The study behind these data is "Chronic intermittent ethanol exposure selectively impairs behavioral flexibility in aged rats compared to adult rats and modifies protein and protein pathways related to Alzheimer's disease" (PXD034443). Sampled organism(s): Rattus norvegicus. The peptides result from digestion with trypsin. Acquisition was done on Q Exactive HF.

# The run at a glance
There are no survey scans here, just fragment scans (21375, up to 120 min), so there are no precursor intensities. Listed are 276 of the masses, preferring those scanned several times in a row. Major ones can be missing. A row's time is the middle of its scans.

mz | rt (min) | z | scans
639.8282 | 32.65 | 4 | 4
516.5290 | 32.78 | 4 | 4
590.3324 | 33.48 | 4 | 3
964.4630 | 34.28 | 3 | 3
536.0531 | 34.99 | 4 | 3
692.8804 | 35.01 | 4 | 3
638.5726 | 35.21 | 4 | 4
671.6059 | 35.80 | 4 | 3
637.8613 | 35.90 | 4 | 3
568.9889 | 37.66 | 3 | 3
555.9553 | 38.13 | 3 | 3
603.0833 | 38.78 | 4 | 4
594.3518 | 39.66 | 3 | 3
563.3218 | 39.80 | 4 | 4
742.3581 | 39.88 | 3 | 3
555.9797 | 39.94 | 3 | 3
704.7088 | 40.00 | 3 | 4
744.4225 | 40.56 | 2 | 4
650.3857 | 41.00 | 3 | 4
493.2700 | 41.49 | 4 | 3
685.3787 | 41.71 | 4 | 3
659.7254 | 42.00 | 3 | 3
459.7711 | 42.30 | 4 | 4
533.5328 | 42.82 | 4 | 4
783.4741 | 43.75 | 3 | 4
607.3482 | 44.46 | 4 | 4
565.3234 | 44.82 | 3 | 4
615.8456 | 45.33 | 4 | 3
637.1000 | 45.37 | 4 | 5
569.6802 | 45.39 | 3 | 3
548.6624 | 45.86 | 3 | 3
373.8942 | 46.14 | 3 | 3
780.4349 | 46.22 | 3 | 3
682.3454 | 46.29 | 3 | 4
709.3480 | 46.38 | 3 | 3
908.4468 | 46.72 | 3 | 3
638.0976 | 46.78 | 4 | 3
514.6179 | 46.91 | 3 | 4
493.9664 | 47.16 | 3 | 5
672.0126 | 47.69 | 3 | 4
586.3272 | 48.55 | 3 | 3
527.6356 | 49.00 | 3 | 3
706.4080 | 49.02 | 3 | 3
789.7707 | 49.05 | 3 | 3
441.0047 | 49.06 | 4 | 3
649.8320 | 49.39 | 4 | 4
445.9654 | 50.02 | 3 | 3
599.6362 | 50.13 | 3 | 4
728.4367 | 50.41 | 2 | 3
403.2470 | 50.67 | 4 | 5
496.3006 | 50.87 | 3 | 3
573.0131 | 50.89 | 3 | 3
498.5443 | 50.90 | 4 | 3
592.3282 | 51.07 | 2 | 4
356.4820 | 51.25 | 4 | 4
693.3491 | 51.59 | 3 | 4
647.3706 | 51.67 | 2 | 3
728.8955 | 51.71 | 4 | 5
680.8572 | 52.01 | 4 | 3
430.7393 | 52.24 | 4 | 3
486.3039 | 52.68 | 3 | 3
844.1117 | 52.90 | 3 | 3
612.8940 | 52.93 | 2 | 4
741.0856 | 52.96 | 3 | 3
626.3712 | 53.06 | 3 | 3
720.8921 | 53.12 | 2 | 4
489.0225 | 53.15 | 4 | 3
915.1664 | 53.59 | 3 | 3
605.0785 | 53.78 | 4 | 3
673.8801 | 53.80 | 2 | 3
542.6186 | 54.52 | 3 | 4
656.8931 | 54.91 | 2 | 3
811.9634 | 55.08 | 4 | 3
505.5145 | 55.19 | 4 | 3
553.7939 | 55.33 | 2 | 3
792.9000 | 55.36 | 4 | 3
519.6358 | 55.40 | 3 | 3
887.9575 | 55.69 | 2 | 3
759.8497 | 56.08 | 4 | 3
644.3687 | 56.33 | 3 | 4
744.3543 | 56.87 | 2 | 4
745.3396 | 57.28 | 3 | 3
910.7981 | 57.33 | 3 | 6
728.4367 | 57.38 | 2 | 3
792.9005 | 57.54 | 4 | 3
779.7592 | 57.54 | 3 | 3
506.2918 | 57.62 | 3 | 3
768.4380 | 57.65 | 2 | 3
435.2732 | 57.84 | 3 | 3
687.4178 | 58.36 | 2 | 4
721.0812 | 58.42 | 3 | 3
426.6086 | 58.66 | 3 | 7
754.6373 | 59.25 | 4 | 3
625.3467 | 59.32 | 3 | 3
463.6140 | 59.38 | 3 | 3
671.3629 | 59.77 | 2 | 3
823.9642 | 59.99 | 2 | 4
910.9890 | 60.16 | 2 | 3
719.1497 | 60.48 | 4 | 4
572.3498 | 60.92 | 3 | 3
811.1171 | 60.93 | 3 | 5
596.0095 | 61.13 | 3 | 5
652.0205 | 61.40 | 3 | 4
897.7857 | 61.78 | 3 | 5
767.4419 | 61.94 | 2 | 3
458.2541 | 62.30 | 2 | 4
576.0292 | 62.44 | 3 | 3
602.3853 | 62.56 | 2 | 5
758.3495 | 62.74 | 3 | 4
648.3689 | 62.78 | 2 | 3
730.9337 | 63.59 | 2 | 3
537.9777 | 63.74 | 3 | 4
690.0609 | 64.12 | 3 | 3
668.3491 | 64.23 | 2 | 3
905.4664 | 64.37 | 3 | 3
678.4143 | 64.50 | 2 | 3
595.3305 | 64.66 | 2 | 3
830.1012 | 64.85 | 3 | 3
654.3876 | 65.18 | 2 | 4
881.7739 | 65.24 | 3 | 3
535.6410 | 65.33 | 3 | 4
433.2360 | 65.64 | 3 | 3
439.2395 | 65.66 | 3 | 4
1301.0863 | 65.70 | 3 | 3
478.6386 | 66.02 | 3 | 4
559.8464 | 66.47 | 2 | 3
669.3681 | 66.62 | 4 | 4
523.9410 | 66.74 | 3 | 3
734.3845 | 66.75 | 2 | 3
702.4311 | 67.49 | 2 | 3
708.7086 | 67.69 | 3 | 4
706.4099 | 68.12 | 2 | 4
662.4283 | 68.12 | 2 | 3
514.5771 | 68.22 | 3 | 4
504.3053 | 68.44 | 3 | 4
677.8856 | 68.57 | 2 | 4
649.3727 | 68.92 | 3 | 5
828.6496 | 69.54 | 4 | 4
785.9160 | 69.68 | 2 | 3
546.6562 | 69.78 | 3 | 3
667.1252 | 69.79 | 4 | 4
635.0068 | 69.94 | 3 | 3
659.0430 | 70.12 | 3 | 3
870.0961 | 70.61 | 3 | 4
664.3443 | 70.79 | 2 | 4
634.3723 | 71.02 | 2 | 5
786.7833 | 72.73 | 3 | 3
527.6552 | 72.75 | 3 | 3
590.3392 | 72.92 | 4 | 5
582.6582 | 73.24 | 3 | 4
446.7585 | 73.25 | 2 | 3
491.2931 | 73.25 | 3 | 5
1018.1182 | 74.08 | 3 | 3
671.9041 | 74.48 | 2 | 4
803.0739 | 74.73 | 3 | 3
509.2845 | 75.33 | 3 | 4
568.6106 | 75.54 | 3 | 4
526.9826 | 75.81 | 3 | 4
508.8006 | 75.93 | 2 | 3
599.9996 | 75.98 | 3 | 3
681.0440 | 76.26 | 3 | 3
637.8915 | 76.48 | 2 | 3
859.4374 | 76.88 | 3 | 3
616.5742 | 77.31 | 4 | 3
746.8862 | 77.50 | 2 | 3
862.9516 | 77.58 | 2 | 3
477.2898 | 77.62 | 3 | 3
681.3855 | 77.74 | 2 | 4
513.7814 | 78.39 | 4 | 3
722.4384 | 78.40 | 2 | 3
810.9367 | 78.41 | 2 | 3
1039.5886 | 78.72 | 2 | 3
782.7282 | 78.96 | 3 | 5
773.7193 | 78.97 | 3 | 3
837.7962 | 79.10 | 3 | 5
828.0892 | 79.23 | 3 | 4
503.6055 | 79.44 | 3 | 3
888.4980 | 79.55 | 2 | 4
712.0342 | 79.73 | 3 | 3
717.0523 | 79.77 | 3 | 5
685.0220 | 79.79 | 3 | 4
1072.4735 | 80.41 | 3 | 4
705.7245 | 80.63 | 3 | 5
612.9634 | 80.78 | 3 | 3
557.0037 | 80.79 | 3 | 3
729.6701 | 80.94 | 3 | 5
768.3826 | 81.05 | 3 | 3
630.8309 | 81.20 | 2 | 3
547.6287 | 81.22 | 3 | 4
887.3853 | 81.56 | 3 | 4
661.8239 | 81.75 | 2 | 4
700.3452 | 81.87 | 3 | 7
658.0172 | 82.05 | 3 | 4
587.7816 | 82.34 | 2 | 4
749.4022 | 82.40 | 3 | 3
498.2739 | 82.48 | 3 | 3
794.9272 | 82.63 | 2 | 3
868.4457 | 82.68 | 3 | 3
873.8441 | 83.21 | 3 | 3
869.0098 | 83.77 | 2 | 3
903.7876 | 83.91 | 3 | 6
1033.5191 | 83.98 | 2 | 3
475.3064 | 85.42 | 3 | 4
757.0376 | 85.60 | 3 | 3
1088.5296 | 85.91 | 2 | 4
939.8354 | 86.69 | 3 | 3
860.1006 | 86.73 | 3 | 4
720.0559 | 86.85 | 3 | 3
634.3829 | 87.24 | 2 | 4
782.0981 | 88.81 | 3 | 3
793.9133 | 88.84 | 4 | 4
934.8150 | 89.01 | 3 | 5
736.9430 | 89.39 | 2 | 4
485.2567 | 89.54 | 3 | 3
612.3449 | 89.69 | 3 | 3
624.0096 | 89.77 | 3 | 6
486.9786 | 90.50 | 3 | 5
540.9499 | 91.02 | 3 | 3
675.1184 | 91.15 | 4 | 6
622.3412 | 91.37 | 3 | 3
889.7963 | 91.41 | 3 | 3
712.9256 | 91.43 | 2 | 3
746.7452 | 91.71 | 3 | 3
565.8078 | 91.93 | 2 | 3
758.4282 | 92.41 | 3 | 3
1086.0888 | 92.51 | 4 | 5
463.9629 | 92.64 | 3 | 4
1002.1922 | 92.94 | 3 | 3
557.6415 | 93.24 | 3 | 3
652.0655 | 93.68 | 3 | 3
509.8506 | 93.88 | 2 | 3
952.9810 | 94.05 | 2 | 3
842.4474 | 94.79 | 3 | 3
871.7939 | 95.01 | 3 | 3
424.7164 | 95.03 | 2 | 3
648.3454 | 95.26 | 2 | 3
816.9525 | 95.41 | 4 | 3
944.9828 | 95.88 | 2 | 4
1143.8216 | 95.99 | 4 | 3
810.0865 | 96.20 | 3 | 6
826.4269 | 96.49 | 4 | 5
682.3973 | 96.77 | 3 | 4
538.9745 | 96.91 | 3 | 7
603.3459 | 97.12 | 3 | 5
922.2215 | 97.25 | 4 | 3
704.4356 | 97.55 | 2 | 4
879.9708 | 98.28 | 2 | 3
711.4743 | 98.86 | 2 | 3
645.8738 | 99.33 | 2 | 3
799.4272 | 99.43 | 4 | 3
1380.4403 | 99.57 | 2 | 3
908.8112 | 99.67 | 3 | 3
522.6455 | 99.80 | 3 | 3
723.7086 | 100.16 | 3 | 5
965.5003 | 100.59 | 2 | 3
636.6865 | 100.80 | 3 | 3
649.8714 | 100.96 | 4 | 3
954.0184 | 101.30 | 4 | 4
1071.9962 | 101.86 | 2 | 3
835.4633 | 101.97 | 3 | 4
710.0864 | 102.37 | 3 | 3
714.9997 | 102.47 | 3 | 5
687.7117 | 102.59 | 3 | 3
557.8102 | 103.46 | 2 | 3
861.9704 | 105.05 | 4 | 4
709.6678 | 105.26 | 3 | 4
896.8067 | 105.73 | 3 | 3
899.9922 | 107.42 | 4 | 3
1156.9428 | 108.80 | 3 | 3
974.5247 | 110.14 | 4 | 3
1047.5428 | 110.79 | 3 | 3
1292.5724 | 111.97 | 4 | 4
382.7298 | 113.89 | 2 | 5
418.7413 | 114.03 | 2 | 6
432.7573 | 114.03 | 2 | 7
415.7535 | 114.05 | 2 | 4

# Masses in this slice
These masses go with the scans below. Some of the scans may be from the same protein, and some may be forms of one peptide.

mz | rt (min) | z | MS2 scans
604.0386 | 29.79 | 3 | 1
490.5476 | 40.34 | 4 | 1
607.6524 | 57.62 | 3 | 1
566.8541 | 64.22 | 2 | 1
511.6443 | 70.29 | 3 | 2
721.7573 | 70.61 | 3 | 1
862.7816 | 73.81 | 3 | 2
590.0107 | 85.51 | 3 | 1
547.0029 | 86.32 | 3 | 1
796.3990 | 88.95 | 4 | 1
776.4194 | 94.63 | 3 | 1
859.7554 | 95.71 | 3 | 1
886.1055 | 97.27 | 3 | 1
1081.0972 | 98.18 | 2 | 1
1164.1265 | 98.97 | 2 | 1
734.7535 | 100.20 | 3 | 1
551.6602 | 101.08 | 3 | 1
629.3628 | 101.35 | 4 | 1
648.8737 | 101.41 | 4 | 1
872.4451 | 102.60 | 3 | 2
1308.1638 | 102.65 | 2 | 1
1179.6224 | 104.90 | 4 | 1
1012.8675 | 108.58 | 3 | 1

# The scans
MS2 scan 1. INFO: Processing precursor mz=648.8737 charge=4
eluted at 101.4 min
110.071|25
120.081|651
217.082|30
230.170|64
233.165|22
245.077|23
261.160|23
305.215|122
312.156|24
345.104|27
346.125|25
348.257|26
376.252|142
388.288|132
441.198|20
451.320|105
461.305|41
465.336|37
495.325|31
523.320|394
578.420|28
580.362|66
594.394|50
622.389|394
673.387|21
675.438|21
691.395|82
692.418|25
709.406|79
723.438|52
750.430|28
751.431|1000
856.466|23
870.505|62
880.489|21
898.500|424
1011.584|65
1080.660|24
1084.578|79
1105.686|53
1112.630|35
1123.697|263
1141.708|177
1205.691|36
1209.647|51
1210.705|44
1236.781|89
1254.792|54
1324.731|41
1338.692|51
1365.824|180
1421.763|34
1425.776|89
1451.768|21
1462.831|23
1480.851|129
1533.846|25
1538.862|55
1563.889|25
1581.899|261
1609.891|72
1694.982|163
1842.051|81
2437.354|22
Identified fragments: 451.320 y1 | 622.389 y3 | 751.431 y4 | 898.500 y5 | 1694.982 b9 | 1842.051 b10 | 880.489 y5-18 | 675.438 int. EK(+304.21)L | 120.081 Imm-F | 305.215 whole tag
Putative peptide: (+304.21)-TRVEK(+304.21)LC(+57.02)QAFENGK(+304.21) [30%] or something else [70%]
From: Rho GTPase activating protein 45 (Arhgap45, A0ABK0L8V3), if the peptide is right

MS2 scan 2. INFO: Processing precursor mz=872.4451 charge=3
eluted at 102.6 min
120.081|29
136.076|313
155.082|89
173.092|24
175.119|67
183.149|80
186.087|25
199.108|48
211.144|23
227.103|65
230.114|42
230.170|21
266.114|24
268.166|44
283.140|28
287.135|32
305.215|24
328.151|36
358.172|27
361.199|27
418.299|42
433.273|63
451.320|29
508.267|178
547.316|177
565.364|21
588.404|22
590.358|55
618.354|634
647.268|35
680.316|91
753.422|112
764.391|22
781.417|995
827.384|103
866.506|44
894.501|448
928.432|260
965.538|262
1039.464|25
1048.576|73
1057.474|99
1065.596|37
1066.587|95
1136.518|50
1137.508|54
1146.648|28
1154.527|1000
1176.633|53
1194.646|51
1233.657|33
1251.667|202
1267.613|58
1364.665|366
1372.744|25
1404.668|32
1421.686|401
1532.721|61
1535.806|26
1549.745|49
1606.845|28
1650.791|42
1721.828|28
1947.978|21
Identified fragments: 175.119 y1 | 361.199 y2 | 508.267 y3 | 680.316 y5 | 827.384 y6 | 928.432 y7 | 1057.474 y8 | 1154.527 y9 | 1267.613 y10 | 1364.665 y11 | 1421.686 y12 | 1549.745 y13 | 1650.791 y14 | 1721.828 y15 | 433.273 b1 | 547.316 b2 | 618.354 b3 | 781.417 b4 | 894.501 b5 | 965.538 b6 | 1066.587 b7 | 1194.646 b8 | 1251.667 b9 | 1039.464 y8-18 | 1136.518 y9-18 | 1137.508 y9-17 | 1404.668 y12-17 | 1532.721 y13-17 | 764.391 b4-17 | 1048.576 b7-18 | 1176.633 b8-18 | 1233.657 b9-18 | 590.358 a3 | 753.422 a4 | 866.506 a5 | 155.082 int. GP | 173.092 int. AT | 183.149 int. PL-28 | 186.087 int. NA | 199.108 int. PE-28 | 211.144 int. PL | 227.103 int. PE | 230.114 int. TQ | 268.166 int. GPL | 283.140 int. QGP | 287.135 int. TQG | 328.151 int. PET | 358.172 int. ATQG | 647.268 int. PETFGD | 120.081 Imm-F | 136.076 Imm-Y | 305.215 whole tag
Putative peptide: (+304.21)-QNAYIATQGPLPETFGDFWR [99%]
From: Receptor-type tyrosine-protein phosphatase S (Ptprs, Q64605)

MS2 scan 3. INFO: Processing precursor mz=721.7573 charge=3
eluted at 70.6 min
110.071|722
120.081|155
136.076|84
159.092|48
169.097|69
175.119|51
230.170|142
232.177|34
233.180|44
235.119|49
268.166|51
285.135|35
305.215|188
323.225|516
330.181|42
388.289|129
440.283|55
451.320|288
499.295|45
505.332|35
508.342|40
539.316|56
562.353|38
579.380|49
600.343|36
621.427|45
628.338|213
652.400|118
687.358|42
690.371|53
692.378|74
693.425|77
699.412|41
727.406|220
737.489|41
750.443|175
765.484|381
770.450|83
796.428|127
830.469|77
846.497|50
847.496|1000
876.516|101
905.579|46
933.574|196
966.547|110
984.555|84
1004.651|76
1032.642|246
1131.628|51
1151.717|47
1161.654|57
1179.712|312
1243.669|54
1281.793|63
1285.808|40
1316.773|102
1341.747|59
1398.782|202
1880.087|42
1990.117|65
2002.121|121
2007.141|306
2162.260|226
Identified fragments: 451.320 y1 | 579.380 y2 | 693.425 y3 | 750.443 y4 | 847.496 y5 | 984.555 y6 | 1131.628 y7 | 1398.782 y10 | 539.316 b2 | 652.400 b3 | 765.484 b4 | 933.574 b6 | 1032.642 b7 | 1179.712 b8 | 1316.773 b9 | 562.353 y2-17 | 830.469 y5-17 | 737.489 a4 | 905.579 a6 | 1004.651 a7 | 1151.717 a8 | 169.097 int. PA | 235.119 int. HP | 268.166 int. PAV | 285.135 int. FH | 110.071 Imm-H | 120.081 Imm-F | 305.215 whole tag
Putative peptide: (+304.21)-FSILPAVFHPGNQK(+304.21) [99%]
From: Receptor-type tyrosine-protein phosphatase S (Ptprs, Q64605)

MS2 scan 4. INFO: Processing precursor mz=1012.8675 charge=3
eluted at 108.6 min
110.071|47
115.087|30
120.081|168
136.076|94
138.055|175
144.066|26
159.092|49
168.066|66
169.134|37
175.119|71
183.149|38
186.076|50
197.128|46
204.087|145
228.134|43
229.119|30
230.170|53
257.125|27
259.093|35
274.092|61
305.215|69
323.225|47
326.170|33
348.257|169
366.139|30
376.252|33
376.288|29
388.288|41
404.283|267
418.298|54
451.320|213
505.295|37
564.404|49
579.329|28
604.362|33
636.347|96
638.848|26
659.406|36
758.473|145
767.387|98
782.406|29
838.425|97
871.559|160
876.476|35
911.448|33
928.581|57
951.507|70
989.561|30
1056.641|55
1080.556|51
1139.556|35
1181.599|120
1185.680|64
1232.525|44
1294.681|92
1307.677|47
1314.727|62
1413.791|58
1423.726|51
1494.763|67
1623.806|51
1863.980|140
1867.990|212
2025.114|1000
Identified fragments: 175.119 y1 | 579.329 y5 | 636.347 y6 | 767.387 y7 | 838.425 y8 | 951.507 y9 | 1080.556 y10 | 1181.599 y11 | 1294.681 y12 | 1423.726 y13 | 1494.763 y14 | 1623.806 y15 | 404.283 b1 | 659.406 b4 | 758.473 b5 | 871.559 b6 | 928.581 b7 | 1056.641 b8 | 1185.680 b9 | 1314.727 b10 | 1413.791 b11 | 376.288 a1 | 120.081 Imm-F | 305.215 whole tag
Putative peptide: (+304.21)-VPGTVLGQEEVEAELTELAMGFLGSR [99%]
From: Protein phosphatase 1F (Ppm1f, Q9WVR7)

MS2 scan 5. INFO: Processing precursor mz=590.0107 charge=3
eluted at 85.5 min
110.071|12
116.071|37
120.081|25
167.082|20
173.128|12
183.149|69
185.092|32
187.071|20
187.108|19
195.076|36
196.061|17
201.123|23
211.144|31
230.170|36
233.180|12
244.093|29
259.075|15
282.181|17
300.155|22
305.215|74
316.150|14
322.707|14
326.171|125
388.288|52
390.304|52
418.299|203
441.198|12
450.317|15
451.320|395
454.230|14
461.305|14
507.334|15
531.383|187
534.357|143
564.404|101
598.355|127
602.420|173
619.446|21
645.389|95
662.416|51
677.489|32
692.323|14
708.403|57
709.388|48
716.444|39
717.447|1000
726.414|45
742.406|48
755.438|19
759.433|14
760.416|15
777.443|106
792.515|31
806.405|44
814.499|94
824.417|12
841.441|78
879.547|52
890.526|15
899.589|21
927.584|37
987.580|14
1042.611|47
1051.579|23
Identified fragments: 451.320 y1 | 598.355 y2 | 726.414 y3 | 841.441 y4 | 1051.579 y6 | 418.299 b1 | 531.383 b2 | 602.420 b3 | 717.447 b4 | 814.499 b5 | 927.584 b6 | 1042.611 b7 | 534.357 y2-64 | 662.416 y3-64 | 708.403 y3-18 | 709.388 y3-17 | 777.443 y4-64 | 824.417 y4-17 | 890.526 y5-64 | 987.580 y6-64 | 390.304 a1 | 899.589 a6 | 183.149 int. PL-28 | 187.071 int. AD | 211.144 int. PL | 244.093 int. DQ | 300.155 int. LAD | 326.171 int. DPL | 441.198 int. DPLD | 454.230 int. PLDQ | 305.215 whole tag
Putative peptide: (+304.21)-ILADPLDQM(+15.99)K(+304.21) [99%]
From: Reticulon-1 (Rtn1, Q64548)

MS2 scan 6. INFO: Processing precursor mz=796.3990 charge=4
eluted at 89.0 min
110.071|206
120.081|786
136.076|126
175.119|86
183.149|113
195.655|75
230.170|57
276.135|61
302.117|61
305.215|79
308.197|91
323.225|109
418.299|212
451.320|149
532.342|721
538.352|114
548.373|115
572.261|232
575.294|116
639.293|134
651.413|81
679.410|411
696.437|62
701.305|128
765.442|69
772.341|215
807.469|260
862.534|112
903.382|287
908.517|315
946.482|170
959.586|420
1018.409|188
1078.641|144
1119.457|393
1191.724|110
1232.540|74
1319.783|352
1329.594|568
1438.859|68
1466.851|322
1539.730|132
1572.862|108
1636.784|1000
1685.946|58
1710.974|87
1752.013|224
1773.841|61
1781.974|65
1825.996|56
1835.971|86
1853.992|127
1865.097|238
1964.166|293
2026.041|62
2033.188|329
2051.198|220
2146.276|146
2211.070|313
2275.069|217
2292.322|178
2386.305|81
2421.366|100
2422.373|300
Identified fragments: 175.119 y1 | 572.261 y4 | 701.305 y5 | 772.341 y6 | 903.382 y7 | 1018.409 y8 | 1119.457 y9 | 1232.540 y10 | 1329.594 y11 | 1539.730 y13 | 1636.784 y14 | 1773.841 y15 | 2275.069 y20 | 418.299 b1 | 532.342 b2 | 679.410 b3 | 807.469 b4 | 908.517 b5 | 1853.992 b14 | 2211.070 y20-64 | 1835.971 b14-18 | 651.413 a3 | 1825.996 a14 | 276.135 int. FQ | 302.117 int. PGM(+15.99) | 308.197 int. PPI | 639.293 int. PGM(+15.99)LSH | 110.071 Imm-H | 120.081 Imm-F | 305.215 whole tag
Putative peptide: (+304.21)-INFQTPGM(+15.99)LSHPPIPITDMAEHMER [98%]
From: Receptor-type tyrosine-protein phosphatase S (Ptprs, Q64605)

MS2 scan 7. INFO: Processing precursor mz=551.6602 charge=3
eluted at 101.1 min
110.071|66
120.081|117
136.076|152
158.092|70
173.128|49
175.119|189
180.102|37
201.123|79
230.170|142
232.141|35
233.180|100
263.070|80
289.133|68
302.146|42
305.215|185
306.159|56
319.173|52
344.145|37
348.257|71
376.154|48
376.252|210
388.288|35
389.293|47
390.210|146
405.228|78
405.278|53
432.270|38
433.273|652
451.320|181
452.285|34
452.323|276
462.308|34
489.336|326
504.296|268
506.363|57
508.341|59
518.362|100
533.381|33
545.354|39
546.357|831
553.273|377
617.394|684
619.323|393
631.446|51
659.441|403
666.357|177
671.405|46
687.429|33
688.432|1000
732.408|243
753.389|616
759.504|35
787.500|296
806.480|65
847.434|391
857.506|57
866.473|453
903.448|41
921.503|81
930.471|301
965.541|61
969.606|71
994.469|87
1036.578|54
Identified fragments: 175.119 y1 | 232.141 y2 | 319.173 y3 | 390.210 y4 | 553.273 y5 | 666.357 y6 | 753.389 y7 | 866.473 y8 | 965.541 y9 | 1036.578 y10 | 376.252 b1 | 489.336 b2 | 617.394 b3 | 688.432 b4 | 787.500 b5 | 158.092 y1-17 | 302.146 y3-17 | 671.405 b4-17 | 969.606 b7-18 | 348.257 a1 | 759.504 a5 | 173.128 int. LS-28 | 201.123 int. LS | 136.076 Imm-Y | 305.215 whole tag
Putative peptide: (+304.21)-AIQAVLSLYASGR [99%]
From: Actin, cytoplasmic 1 (Actb, P60711) (or a close relative)

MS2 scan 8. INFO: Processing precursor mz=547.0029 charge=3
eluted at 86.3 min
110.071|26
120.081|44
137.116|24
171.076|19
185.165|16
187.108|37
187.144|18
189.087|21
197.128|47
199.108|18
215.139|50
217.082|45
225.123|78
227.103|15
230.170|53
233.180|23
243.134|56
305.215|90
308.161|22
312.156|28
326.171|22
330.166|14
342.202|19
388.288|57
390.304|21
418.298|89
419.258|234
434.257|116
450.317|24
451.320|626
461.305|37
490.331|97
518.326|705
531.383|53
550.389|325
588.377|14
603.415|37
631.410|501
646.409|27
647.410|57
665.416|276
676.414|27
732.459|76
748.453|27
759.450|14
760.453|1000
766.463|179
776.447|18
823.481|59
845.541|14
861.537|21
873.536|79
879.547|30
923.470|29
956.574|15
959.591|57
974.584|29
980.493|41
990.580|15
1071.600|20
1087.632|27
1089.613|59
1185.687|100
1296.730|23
Identified fragments: 451.320 y1 | 550.389 y2 | 665.416 y3 | 766.463 y4 | 879.547 y5 | 419.258 b1 | 518.326 b2 | 631.410 b3 | 760.453 b4 | 873.536 b5 | 974.584 b6 | 1089.613 b7 | 647.410 y3-18 | 748.453 y4-18 | 861.537 y5-18 | 990.580 y6-18 | 956.574 b6-18 | 1071.600 b7-18 | 490.331 a2 | 603.415 a3 | 732.459 a4 | 845.541 a5 | 187.144 int. LT-28 | 189.087 int. TD-28 | 197.128 int. LT-18 | 215.139 int. LT | 217.082 int. TD | 225.123 int. LE-18 | 243.134 int. LE | 312.156 int. LTD-18 | 330.166 int. LTD | 342.202 int. VLE | 305.215 whole tag
Putative peptide: (+304.21)-NVLELTDVK(+304.21) [99%]
From: Receptor-type tyrosine-protein phosphatase S (Ptprs, Q64605)

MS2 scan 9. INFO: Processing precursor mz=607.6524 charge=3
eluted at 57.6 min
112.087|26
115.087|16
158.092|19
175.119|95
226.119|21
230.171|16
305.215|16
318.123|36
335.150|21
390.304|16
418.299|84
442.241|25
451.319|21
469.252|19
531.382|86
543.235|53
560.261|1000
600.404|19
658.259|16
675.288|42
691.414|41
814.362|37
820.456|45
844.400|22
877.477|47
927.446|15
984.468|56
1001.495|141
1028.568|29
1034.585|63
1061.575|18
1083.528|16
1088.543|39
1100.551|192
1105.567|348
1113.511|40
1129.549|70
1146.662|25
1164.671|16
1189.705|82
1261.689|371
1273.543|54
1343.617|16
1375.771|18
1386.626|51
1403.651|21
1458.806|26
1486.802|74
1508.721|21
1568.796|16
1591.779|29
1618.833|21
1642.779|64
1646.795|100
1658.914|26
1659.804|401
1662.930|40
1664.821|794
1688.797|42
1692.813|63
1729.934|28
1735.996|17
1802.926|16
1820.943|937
Identified fragments: 175.119 y1 | 335.150 y2 | 560.261 y4 | 675.288 y5 | 1001.495 y8 | 1403.651 y11 | 418.299 b1 | 531.382 b2 | 691.414 b3 | 820.456 b4 | 877.477 b5 | 1146.662 b7 | 1261.689 b8 | 1486.802 b10 | 158.092 y1-17 | 318.123 y2-17 | 543.235 y4-17 | 658.259 y5-17 | 814.362 y6-17 | 927.446 y7-17 | 984.468 y8-17 | 1113.511 y9-17 | 1273.543 y10-17 | 1386.626 y11-17 | 390.304 a1 | 1458.806 a10 | 1820.943 prec | 442.241 int. GLRD | 112.087 Imm-R-17 | 305.215 whole tag
Putative peptide: (+304.21)-LLC(+57.02)EGLRDPQC(+57.02)R [99%]
From: Ribonuclease inhibitor (Rnh1, P29315)

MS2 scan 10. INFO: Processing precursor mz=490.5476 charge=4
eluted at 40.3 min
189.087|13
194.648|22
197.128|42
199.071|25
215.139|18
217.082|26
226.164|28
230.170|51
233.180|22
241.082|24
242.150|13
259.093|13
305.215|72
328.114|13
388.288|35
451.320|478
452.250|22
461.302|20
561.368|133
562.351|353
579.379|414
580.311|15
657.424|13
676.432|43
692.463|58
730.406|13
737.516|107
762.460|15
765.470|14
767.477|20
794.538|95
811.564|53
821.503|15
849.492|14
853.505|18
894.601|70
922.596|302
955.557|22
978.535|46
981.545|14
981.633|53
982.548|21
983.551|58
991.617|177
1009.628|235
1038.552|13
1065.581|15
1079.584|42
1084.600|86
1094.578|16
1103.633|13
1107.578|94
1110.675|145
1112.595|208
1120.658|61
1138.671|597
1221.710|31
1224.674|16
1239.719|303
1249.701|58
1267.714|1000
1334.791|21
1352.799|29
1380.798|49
Identified fragments: 451.320 y1 | 226.164 y1^2+ | 579.379 y2 | 692.463 y3 | 821.503 y4 | 737.516 b1 | 794.538 b2 | 922.596 b3 | 1009.628 b4 | 1138.671 b5 | 1267.714 b6 | 1380.798 b7 | 561.368 y2-18 | 562.351 y2-17 | 991.617 b4-18 | 1120.658 b5-18 | 1249.701 b6-18 | 894.601 a3 | 981.633 a4 | 1110.675 a5 | 1239.719 a6 | 1352.799 a7 | 189.087 int. SE-28 | 199.071 int. SE-18 | 217.082 int. SE | 241.082 int. EE-18 | 242.150 int. IQ | 259.093 int. EE | 305.215 whole tag
Putative peptide: (+304.21)-K(+304.21)GQSEEIQK(+304.21) [99%]
From: Large ribosomal subunit protein eL24 (Rpl24, P83732)

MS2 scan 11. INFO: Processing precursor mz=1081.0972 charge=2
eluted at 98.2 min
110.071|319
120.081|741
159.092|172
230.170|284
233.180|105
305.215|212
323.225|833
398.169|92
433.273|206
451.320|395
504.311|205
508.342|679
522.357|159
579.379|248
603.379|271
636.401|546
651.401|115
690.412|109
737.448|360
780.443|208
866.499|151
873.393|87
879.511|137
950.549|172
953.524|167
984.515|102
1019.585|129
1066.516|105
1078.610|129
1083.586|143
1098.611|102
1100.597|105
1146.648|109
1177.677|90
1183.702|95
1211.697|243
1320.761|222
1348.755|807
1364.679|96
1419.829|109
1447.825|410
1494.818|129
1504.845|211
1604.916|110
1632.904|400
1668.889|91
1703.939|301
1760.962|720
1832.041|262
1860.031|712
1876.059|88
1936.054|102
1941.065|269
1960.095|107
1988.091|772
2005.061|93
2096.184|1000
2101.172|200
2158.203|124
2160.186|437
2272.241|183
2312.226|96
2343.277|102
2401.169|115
Identified fragments: 451.320 y1 | 522.357 y2 | 651.401 y3 | 780.443 y4 | 879.511 y5 | 950.549 y6 | 1078.610 y7 | 1177.677 y8 | 433.273 b1 | 504.311 b2 | 603.379 b3 | 690.412 b4 | 984.515 b6 | 1083.586 b7 | 1494.818 y11-64 | 1019.585 b7-64 | 120.081 Imm-F | 305.215 whole tag
Putative peptide: (+304.21)-QAVSM(+15.99)FVQAVEEAK(+304.21) [99%]
From: Alpha-aminoadipic semialdehyde dehydrogenase (Aldh7a1, Q64057)

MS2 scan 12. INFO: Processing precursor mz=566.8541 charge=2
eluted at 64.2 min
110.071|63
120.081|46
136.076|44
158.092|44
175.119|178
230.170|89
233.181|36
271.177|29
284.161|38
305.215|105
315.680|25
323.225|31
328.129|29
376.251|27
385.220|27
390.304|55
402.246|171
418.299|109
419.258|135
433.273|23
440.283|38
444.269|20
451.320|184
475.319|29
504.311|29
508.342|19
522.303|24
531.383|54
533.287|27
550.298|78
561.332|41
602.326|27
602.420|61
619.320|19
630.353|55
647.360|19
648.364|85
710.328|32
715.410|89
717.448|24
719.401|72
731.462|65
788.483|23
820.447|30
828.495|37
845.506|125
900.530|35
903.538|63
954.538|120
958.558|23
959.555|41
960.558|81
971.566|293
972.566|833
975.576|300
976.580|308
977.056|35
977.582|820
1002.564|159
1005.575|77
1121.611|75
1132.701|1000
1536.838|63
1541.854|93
Identified fragments: 175.119 y1 | 402.246 y4 | 602.326 y6 | 715.410 y7 | 418.299 b1 | 531.383 b2 | 602.420 b3 | 731.462 b4 | 788.483 b5 | 845.506 b6 | 158.092 y1-17 | 271.177 y2-17 | 385.220 y4-17 | 390.304 a1 | 1132.701 prec | 305.215 whole tag
Putative peptide: (+304.21)-ILAEGGIR [85%] or (+304.21)-LLAENIR [10%]
From: Mitochondrial uncoupling protein 4 (Slc25a27, Q9EPH5)

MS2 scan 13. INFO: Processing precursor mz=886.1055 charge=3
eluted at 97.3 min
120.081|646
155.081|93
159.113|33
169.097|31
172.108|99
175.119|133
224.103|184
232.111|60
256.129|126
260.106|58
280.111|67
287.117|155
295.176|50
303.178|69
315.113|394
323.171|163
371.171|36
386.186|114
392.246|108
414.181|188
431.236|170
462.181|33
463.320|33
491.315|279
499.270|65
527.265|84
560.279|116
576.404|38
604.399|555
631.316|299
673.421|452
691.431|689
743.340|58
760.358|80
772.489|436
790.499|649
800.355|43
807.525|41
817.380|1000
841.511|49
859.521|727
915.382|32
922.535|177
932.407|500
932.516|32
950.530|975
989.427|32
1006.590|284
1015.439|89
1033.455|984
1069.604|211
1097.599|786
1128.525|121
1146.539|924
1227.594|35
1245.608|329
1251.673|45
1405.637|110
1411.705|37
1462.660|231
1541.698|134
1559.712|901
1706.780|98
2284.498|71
Identified fragments: 175.119 y1 | 303.178 y2 | 431.236 y3 | 560.279 y4 | 631.316 y5 | 760.358 y6 | 817.380 y7 | 932.407 y8 | 1033.455 y9 | 1146.539 y10 | 1245.608 y11 | 1405.637 y12 | 1462.660 y13 | 1559.712 y14 | 1706.780 y15 | 392.246 b1 | 491.315 b2 | 604.399 b3 | 691.431 b4 | 790.499 b5 | 950.530 b6 | 1097.599 b7 | 1251.673 b9 | 1411.705 b10 | 800.355 y7-17 | 915.382 y8-17 | 1015.439 y9-18 | 1128.525 y10-18 | 1227.594 y11-18 | 1541.698 y14-18 | 673.421 b4-18 | 772.489 b5-18 | 932.516 b6-18 | 463.320 a2 | 576.404 a3 | 922.535 a6 | 1069.604 a7 | 155.081 int. PG | 232.111 int. VC(+57.02)-28 | 260.106 int. VC(+57.02) | 315.113 int. PGC(+57.02) | 414.181 int. PGC(+57.02)V | 462.181 int. C(+57.02)FPG | 527.265 int. PGC(+57.02)VL | 120.081 Imm-F
Putative peptide: (+304.21)-SVLSVC(+57.02)FPGC(+57.02)VLTN(+0.98)GEAEQQR [99%]
From: Guanine nucleotide-binding protein subunit alpha-13 (Gna13, Q6Q7Y5)

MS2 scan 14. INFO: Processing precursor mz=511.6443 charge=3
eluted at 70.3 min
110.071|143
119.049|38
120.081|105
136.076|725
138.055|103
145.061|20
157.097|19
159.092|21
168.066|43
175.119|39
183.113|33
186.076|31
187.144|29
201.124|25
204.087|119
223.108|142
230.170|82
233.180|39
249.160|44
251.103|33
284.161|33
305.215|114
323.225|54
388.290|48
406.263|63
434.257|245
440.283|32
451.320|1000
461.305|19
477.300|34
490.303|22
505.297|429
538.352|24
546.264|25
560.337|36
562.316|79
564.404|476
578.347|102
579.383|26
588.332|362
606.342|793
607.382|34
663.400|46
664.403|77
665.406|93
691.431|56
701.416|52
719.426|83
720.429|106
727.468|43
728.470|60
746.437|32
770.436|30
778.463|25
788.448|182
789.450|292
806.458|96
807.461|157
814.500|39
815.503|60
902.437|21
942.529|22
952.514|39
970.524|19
Identified fragments: 451.320 y1 | 564.404 y2 | 727.468 y3 | 814.500 y4 | 434.257 b1 | 505.297 b2 | 606.342 b3 | 719.426 b4 | 806.458 b5 | 588.332 b3-18 | 701.416 b4-18 | 788.448 b5-18 | 406.263 a1 | 477.300 a2 | 578.347 a3 | 691.431 a4 | 778.463 a5 | 183.113 int. IS-18 | 201.124 int. IS | 223.108 int. SY-28 | 251.103 int. SY | 136.076 Imm-Y | 305.215 whole tag
Putative peptide: (+304.21)-EATISYIK(+304.21) [99%]
From: Phosphatidylinositol 4,5-bisphosphate 3-kinase catalytic subunit beta isoform (Pik3cb, Q9Z1L0)

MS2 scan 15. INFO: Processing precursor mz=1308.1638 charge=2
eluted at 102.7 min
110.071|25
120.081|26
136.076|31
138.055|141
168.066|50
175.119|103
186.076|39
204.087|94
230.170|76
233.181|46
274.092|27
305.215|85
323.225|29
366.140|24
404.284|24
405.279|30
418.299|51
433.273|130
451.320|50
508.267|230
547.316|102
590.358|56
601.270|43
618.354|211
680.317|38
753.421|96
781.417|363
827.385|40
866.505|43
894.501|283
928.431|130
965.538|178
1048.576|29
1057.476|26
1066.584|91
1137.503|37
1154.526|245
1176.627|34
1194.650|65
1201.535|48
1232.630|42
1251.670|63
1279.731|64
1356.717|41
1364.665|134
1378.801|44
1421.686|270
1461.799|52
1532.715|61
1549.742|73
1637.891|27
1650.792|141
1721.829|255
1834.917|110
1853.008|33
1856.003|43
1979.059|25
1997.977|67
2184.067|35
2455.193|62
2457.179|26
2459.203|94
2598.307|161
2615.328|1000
The same neutral mass as scan 2, at another charge and at about the same time. Shared peaks include that scan's y7, y8, y9, y11, y12, y13, y14 and y15.
Identified fragments: 175.119 y1 | 508.267 y3 | 680.317 y5 | 827.385 y6 | 928.431 y7 | 1057.476 y8 | 1154.526 y9 | 1364.665 y11 | 1421.686 y12 | 1549.742 y13 | 1650.792 y14 | 1721.829 y15 | 1834.917 y16 | 1997.977 y17 | 433.273 b1 | 547.316 b2 | 618.354 b3 | 781.417 b4 | 894.501 b5 | 965.538 b6 | 1066.584 b7 | 1194.650 b8 | 1251.670 b9 | 1461.799 b11 | 1137.503 y9-17 | 1532.715 y13-17 | 1048.576 b7-18 | 1176.627 b8-18 | 405.279 a1 | 590.358 a3 | 753.421 a4 | 866.505 a5 | 2615.328 prec | 120.081 Imm-F | 136.076 Imm-Y | 305.215 whole tag
Putative peptide: (+304.21)-QNAYIATQGPLPETFGDFWR [99%]
From: Receptor-type tyrosine-protein phosphatase S (Ptprs, Q64605)

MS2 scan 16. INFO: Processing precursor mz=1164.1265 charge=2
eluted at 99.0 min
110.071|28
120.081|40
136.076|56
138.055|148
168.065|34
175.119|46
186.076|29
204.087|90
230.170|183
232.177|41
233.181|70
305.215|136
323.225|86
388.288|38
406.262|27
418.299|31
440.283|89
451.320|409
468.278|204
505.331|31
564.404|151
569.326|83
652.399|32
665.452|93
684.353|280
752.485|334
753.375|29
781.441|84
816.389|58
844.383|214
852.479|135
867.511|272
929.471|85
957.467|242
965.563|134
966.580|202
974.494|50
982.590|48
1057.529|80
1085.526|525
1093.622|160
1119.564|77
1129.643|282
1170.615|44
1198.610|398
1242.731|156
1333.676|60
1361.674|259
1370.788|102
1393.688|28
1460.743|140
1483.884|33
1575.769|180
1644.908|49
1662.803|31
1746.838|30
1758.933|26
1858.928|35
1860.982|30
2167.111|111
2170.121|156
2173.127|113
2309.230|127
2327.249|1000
Identified fragments: 451.320 y1 | 564.404 y2 | 665.452 y3 | 752.485 y4 | 867.511 y5 | 966.580 y6 | 1129.643 y7 | 1242.731 y8 | 1370.788 y9 | 1758.933 y12 | 468.278 b1 | 569.326 b2 | 684.353 b3 | 844.383 b4 | 957.467 b5 | 1085.526 b6 | 1198.610 b7 | 1361.674 b8 | 1460.743 b9 | 1575.769 b10 | 1662.803 b11 | 1746.838 b12-17 | 1858.928 b13-18 | 440.283 a1 | 816.389 a4 | 929.471 a5 | 1057.529 a6 | 1170.615 a7 | 1333.676 a8 | 2327.249 prec | 136.076 Imm-Y | 305.215 whole tag
Putative peptide: (+304.21)-YTDC(+57.02)LQLYVN(+0.98)STLK(+304.21) [99%]
From: Reticulon-1 (Rtn1, Q64548)

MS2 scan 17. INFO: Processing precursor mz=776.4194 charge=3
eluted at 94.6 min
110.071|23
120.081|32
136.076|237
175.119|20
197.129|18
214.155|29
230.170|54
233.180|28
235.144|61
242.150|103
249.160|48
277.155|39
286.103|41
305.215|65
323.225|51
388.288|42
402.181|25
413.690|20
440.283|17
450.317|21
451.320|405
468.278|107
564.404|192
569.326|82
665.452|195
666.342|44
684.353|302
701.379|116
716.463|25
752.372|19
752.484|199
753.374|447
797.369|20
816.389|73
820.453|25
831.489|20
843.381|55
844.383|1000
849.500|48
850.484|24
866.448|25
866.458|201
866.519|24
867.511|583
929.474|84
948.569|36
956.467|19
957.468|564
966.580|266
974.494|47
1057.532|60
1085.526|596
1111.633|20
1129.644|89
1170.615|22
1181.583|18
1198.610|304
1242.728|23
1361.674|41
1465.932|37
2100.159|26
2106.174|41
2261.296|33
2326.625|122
The same neutral mass as scan 16, in a different charge state, but 4 min earlier. Shared peaks include scan 16's y1, y2, y3, y4, y5, y6, y7 and y8.
Identified fragments: 451.320 y1 | 564.404 y2 | 665.452 y3 | 752.484 y4 | 867.511 y5 | 966.580 y6 | 1129.644 y7 | 1242.728 y8 | 468.278 b1 | 569.326 b2 | 684.353 b3 | 844.383 b4 | 957.468 b5 | 1085.526 b6 | 1198.610 b7 | 1361.674 b8 | 849.500 y5-18 | 850.484 y5-17 | 948.569 y6-18 | 1111.633 y7-18 | 666.342 b3-18 | 1181.583 b7-17 | 440.283 a1 | 816.389 a4 | 929.474 a5 | 1057.532 a6 | 1170.615 a7 | 214.155 int. LQ-28 | 242.150 int. LQ | 249.160 int. LY-28 | 277.155 int. LY | 402.181 int. C(+57.02)LQ | 136.076 Imm-Y | 305.215 whole tag
Putative peptide: (+304.21)-YTDC(+57.02)LQLYVN(+0.98)STLK(+304.21) [99%]
From: Reticulon-1 (Rtn1, Q64548)

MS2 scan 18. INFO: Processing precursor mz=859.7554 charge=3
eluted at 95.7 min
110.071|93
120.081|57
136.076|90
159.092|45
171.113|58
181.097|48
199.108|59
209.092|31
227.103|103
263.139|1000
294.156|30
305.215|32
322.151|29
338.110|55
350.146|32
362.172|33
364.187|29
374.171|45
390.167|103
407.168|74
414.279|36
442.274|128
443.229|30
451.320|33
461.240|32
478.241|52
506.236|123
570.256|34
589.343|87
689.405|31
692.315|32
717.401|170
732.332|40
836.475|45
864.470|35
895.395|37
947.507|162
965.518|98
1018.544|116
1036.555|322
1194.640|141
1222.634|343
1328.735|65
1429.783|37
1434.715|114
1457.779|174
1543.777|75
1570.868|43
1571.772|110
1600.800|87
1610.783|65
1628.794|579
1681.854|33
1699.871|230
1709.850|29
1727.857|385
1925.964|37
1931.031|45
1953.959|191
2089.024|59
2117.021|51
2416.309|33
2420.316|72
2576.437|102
Identified fragments: 263.139 y2 | 364.187 y3 | 461.240 y4 | 442.274 b1 | 589.343 b2 | 717.401 b3 | 864.470 b4 | 965.518 b5 | 1036.555 b6 | 1222.634 b7 | 1434.715 b9 | 1571.772 b10 | 1628.794 b11 | 1727.857 b12 | 1953.959 b14 | 2117.021 b15 | 443.229 y4-18 | 947.507 b5-18 | 1018.544 b6-18 | 1610.783 b11-18 | 1709.850 b12-18 | 414.279 a1 | 689.405 a3 | 836.475 a4 | 1194.640 a7 | 1543.777 a10 | 1600.800 a11 | 1699.871 a12 | 1925.964 a14 | 2089.024 a15 | 171.113 int. PT-28 | 181.097 int. PT-18 | 199.108 int. PT | 209.092 int. PE-18 | 227.103 int. PE | 294.156 int. HGV | 350.146 int. PDH | 362.172 int. YPT | 390.167 int. PEY | 407.168 int. PDHG | 506.236 int. PDHGV | 110.071 Imm-H | 120.081 Imm-F | 136.076 Imm-Y | 159.092 Imm-W | 305.215 whole tag
Putative peptide: (+304.21)-HFQFTAWPDHGVPEYPTPF [99%]
From: Receptor-type tyrosine-protein phosphatase S (Ptprs, Q64605)

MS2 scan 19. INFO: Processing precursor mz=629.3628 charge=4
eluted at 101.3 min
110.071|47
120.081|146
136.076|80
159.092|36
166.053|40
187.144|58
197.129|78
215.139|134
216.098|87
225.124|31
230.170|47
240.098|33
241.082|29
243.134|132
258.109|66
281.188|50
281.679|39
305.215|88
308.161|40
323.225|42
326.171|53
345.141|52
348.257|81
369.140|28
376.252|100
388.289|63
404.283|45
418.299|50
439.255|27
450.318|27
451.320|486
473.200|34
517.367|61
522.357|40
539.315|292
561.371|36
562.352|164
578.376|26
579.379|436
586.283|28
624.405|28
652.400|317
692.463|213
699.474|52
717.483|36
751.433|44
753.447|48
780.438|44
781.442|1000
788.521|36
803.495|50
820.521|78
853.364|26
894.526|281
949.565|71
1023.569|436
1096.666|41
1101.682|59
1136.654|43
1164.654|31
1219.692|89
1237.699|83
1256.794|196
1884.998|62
Identified fragments: 451.320 y1 | 579.379 y2 | 692.463 y3 | 820.521 y4 | 949.565 y5 | 1164.654 y7 | 376.252 b1 | 539.315 b2 | 652.400 b3 | 781.442 b4 | 894.526 b5 | 1023.569 b6 | 1136.654 b7 | 1237.699 b8 | 561.371 y2-18 | 562.352 y2-17 | 281.679 y2-17^2+ | 803.495 y4-17 | 1219.692 b8-18 | 348.257 a1 | 624.405 a3 | 753.447 a4 | 187.144 int. IT-28 | 197.129 int. IT-18 | 215.139 int. IT | 216.098 int. SQ | 225.124 int. LE-18 | 240.098 int. QE-18 | 243.134 int. LE | 258.109 int. QE | 345.141 int. SQE | 473.200 int. SQEQ | 136.076 Imm-Y | 305.215 whole tag
Putative peptide: (+304.21)-AYLELEITLSQEQIQK(+304.21) [99%]
From: Reticulon-1 (Rtn1, Q64548)

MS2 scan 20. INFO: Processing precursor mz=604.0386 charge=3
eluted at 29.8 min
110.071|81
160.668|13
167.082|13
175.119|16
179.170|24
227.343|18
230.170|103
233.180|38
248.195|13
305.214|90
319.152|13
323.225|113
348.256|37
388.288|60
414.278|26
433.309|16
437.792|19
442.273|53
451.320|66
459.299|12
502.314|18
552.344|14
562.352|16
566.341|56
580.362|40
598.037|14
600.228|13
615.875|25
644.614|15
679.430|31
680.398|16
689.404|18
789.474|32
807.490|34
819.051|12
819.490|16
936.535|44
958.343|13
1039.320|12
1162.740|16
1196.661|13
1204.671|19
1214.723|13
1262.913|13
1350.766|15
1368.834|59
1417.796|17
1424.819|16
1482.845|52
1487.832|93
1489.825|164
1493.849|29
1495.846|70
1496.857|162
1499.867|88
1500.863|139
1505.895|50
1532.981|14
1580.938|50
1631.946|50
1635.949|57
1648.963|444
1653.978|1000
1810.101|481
Identified fragments: 451.320 y1 | 580.362 y2 | 679.430 y3 | 807.490 y4 | 936.535 y5 | 1368.834 y6 | 442.273 b1 | 437.792 b2^2+ | 502.314 b3^2+ | 566.341 b4^2+ | 615.875 b5^2+ | 680.398 b6^2+ | 433.309 y1-18 | 562.352 y2-18 | 789.474 y4-18 | 414.278 a1 | 598.037 prec-18^3+ | 1810.101 prec | 110.071 Imm-H | 305.214 whole tag
Putative peptide: (+304.21)-HK(+304.21)EQVEK(+304.21) [90%]
From: ELKS/Rab6-interacting/CAST family member 1 (Erc1, Q811U3)

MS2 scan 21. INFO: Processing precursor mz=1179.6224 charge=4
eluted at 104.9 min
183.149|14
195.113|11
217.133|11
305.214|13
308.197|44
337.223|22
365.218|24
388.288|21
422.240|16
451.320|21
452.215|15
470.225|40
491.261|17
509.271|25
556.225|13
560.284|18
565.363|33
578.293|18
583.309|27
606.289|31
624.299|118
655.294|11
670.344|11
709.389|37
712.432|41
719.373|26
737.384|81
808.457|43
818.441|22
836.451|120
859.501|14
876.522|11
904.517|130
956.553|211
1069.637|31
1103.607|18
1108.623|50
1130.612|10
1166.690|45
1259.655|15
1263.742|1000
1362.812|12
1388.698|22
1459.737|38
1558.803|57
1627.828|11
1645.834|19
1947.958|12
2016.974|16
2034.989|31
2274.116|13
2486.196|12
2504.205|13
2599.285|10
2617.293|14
Identified fragments: 451.320 y1 | 565.363 y2 | 712.432 y3 | 859.501 y4 | 956.553 y5 | 1069.637 y6 | 1166.690 y7 | 1263.742 y8 | 1362.812 y9 | 904.517 b5 | 1130.612 b7 | 1259.655 b8 | 1388.698 b9 | 1459.737 b10 | 1558.803 b11 | 1645.834 b12 | 1947.958 b15 | 2034.989 b16 | 2274.116 b19 | 2504.205 b21 | 2617.293 b22 | 1627.828 b12-18 | 2016.974 b16-18 | 2486.196 b21-18 | 2599.285 b22-18 | 876.522 a5 | 195.113 int. PP | 308.197 int. PPL | 365.218 int. IPGP | 422.240 int. PGPLG | 470.225 int. PAATE | 509.271 int. PGPLGS | 556.225 int. PEEEA | 583.309 int. PAATEI | 655.294 int. PEEEAV | 305.214 whole tag
Putative peptide: SQQQK(+304.21)PEEEAVSSSQSPAATEIPGPLGSDLVPPLPFFNK(+304.21) [99%]
From: Reticulon-1 (Rtn1, Q64548)

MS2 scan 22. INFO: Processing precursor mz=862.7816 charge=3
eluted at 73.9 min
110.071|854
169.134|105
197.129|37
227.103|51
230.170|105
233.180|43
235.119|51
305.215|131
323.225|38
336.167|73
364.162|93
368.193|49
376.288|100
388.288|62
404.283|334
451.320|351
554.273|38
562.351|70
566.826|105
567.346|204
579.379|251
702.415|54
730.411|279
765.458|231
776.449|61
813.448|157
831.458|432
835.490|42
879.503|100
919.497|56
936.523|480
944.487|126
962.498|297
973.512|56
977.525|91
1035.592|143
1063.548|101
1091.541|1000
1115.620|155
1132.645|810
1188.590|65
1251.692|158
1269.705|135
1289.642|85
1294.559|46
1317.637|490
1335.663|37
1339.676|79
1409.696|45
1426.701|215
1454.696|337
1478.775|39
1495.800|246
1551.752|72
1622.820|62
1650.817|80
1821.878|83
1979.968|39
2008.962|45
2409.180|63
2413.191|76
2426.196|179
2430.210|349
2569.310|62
Identified fragments: 451.320 y1 | 579.379 y2 | 765.458 y3 | 879.503 y4 | 936.523 y5 | 1035.592 y6 | 1132.645 y7 | 566.826 y7^2+ | 1269.705 y8 | 1495.800 y10 | 404.283 b1 | 567.346 b2 | 730.411 b3 | 831.458 b4 | 962.498 b5 | 1091.541 b6 | 1188.590 b7 | 1317.637 b8 | 1454.696 b9 | 1551.752 b10 | 1650.817 b11 | 1821.878 b13 | 562.351 y2-17 | 919.497 y5-17 | 1115.620 y7-17 | 1478.775 y10-17 | 813.448 b4-18 | 944.487 b5-18 | 376.288 a1 | 702.415 a3 | 1063.548 a6 | 1289.642 a8 | 1426.701 a9 | 1622.820 a11 | 169.134 int. PV-28 | 197.129 int. PV | 227.103 int. EP | 235.119 int. HP | 364.162 int. PEH | 368.193 int. PVGN | 554.273 int. PVGNW | 110.071 Imm-H | 305.215 whole tag
Putative peptide: (+304.21)-VYYTMEPEHPVGNWQK(+304.21) [99%]
From: Receptor-type tyrosine-protein phosphatase S (Ptprs, Q64605)

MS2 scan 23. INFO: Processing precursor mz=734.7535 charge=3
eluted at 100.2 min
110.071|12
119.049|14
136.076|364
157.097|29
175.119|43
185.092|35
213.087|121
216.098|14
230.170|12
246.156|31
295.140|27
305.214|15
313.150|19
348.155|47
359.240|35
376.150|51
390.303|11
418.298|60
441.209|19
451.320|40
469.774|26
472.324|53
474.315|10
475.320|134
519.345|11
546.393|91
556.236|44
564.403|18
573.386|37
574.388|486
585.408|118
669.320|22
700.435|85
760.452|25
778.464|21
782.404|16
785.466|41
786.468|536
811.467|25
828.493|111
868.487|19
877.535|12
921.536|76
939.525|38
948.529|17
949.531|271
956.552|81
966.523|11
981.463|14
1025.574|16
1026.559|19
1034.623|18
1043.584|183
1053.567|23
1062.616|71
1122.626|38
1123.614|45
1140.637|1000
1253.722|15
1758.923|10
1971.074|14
Identified fragments: 175.119 y1 | 246.156 y2 | 359.240 y3 | 472.324 y4 | 585.408 y5 | 700.435 y6 | 828.493 y7 | 956.552 y8 | 1043.584 y9 | 1140.637 y10 | 1253.722 y11 | 418.298 b1 | 475.320 b2 | 574.388 b3 | 786.468 b5 | 949.531 b6 | 1062.616 b7 | 811.467 y7-17 | 939.525 y8-17 | 469.774 y8-18^2+ | 1025.574 y9-18 | 1026.559 y9-17 | 1122.626 y10-18 | 1123.614 y10-17 | 390.303 a1 | 546.393 a3 | 921.536 a6 | 1034.623 a7 | 157.097 int. GV | 185.092 int. PS | 213.087 int. PD | 216.098 int. SQ | 295.140 int. PSQ-18 | 313.150 int. PSQ | 376.150 int. PDY | 441.209 int. PSQQ | 556.236 int. PSQQD | 669.320 int. PSQQDI | 136.076 Imm-Y | 305.214 whole tag
Putative peptide: (+304.21)-LGVPDYIPSQQDILLAR [99%]
From: Guanine nucleotide-binding protein subunit alpha-13 (Gna13, Q6Q7Y5)

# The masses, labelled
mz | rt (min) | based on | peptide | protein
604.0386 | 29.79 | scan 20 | (+304.21)-HK(+304.21)EQVEK(+304.21) | Erc1
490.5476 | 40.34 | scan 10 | (+304.21)-K(+304.21)GQSEEIQK(+304.21) | Rpl24
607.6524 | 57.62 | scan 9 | (+304.21)-LLC(+57.02)EGLRDPQC(+57.02)R | Rnh1
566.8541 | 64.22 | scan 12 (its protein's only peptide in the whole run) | (+304.21)-ILAEGGIR | Slc25a27 (rests on one peptide)
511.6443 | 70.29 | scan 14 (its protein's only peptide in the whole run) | (+304.21)-EATISYIK(+304.21) | Pik3cb (rests on one peptide)
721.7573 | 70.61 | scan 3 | (+304.21)-FSILPAVFHPGNQK(+304.21) | Ptprs
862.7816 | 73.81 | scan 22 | (+304.21)-VYYTMEPEHPVGNWQK(+304.21) | Ptprs
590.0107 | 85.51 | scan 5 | (+304.21)-ILADPLDQM(+15.99)K(+304.21) | Rtn1
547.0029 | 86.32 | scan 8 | (+304.21)-NVLELTDVK(+304.21) | Ptprs
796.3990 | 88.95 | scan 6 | (+304.21)-INFQTPGM(+15.99)LSHPPIPITDMAEHMER | Ptprs
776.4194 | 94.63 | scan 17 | (+304.21)-YTDC(+57.02)LQLYVN(+0.98)STLK(+304.21) | Rtn1
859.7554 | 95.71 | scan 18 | (+304.21)-HFQFTAWPDHGVPEYPTPF | Ptprs
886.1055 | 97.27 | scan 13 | (+304.21)-SVLSVC(+57.02)FPGC(+57.02)VLTN(+0.98)GEAEQQR | Gna13
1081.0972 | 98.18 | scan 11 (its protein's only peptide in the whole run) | (+304.21)-QAVSM(+15.99)FVQAVEEAK(+304.21) | Aldh7a1 (rests on one peptide)
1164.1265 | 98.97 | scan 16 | (+304.21)-YTDC(+57.02)LQLYVN(+0.98)STLK(+304.21) | Rtn1
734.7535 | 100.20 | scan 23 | (+304.21)-LGVPDYIPSQQDILLAR | Gna13
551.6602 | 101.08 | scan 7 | (+304.21)-AIQAVLSLYASGR | Actb (or a close relative)
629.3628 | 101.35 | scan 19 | (+304.21)-AYLELEITLSQEQIQK(+304.21) | Rtn1
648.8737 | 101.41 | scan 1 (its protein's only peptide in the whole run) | (+304.21)-TRVEK(+304.21)LC(+57.02)QAFENGK(+304.21) (only a guess) | Arhgap45, if the peptide is right (rests on one peptide)
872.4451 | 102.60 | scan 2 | (+304.21)-QNAYIATQGPLPETFGDFWR | Ptprs
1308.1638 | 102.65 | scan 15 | (+304.21)-QNAYIATQGPLPETFGDFWR | Ptprs
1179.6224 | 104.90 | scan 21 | SQQQK(+304.21)PEEEAVSSSQSPAATEIPGPLGSDLVPPLPFFNK(+304.21) | Rtn1
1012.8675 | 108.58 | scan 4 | (+304.21)-VPGTVLGQEEVEAELTELAMGFLGSR | Ppm1f

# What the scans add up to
- Scans 2, 3, 6, 8, 15, 18 and 22: 6 peptides of Receptor-type tyrosine-protein phosphatase S (Ptprs, Q64605). These scans cover residues 283-291, 449-464, 1188-1201, 1319-1343, 1417-1436 and 1508-1526 of its 1907 residues.
- Scans 5, 16, 17, 19 and 21: 4 peptides of Reticulon-1 (Rtn1, Q64548). These scans cover residues 179-188, 549-587 and 660-689 of its 777 residues.
- Scans 13 and 23: 2 peptides of Guanine nucleotide-binding protein subunit alpha-13 (Gna13, Q6Q7Y5). These scans cover residues 9-29 and 184-200 of its 377 residues.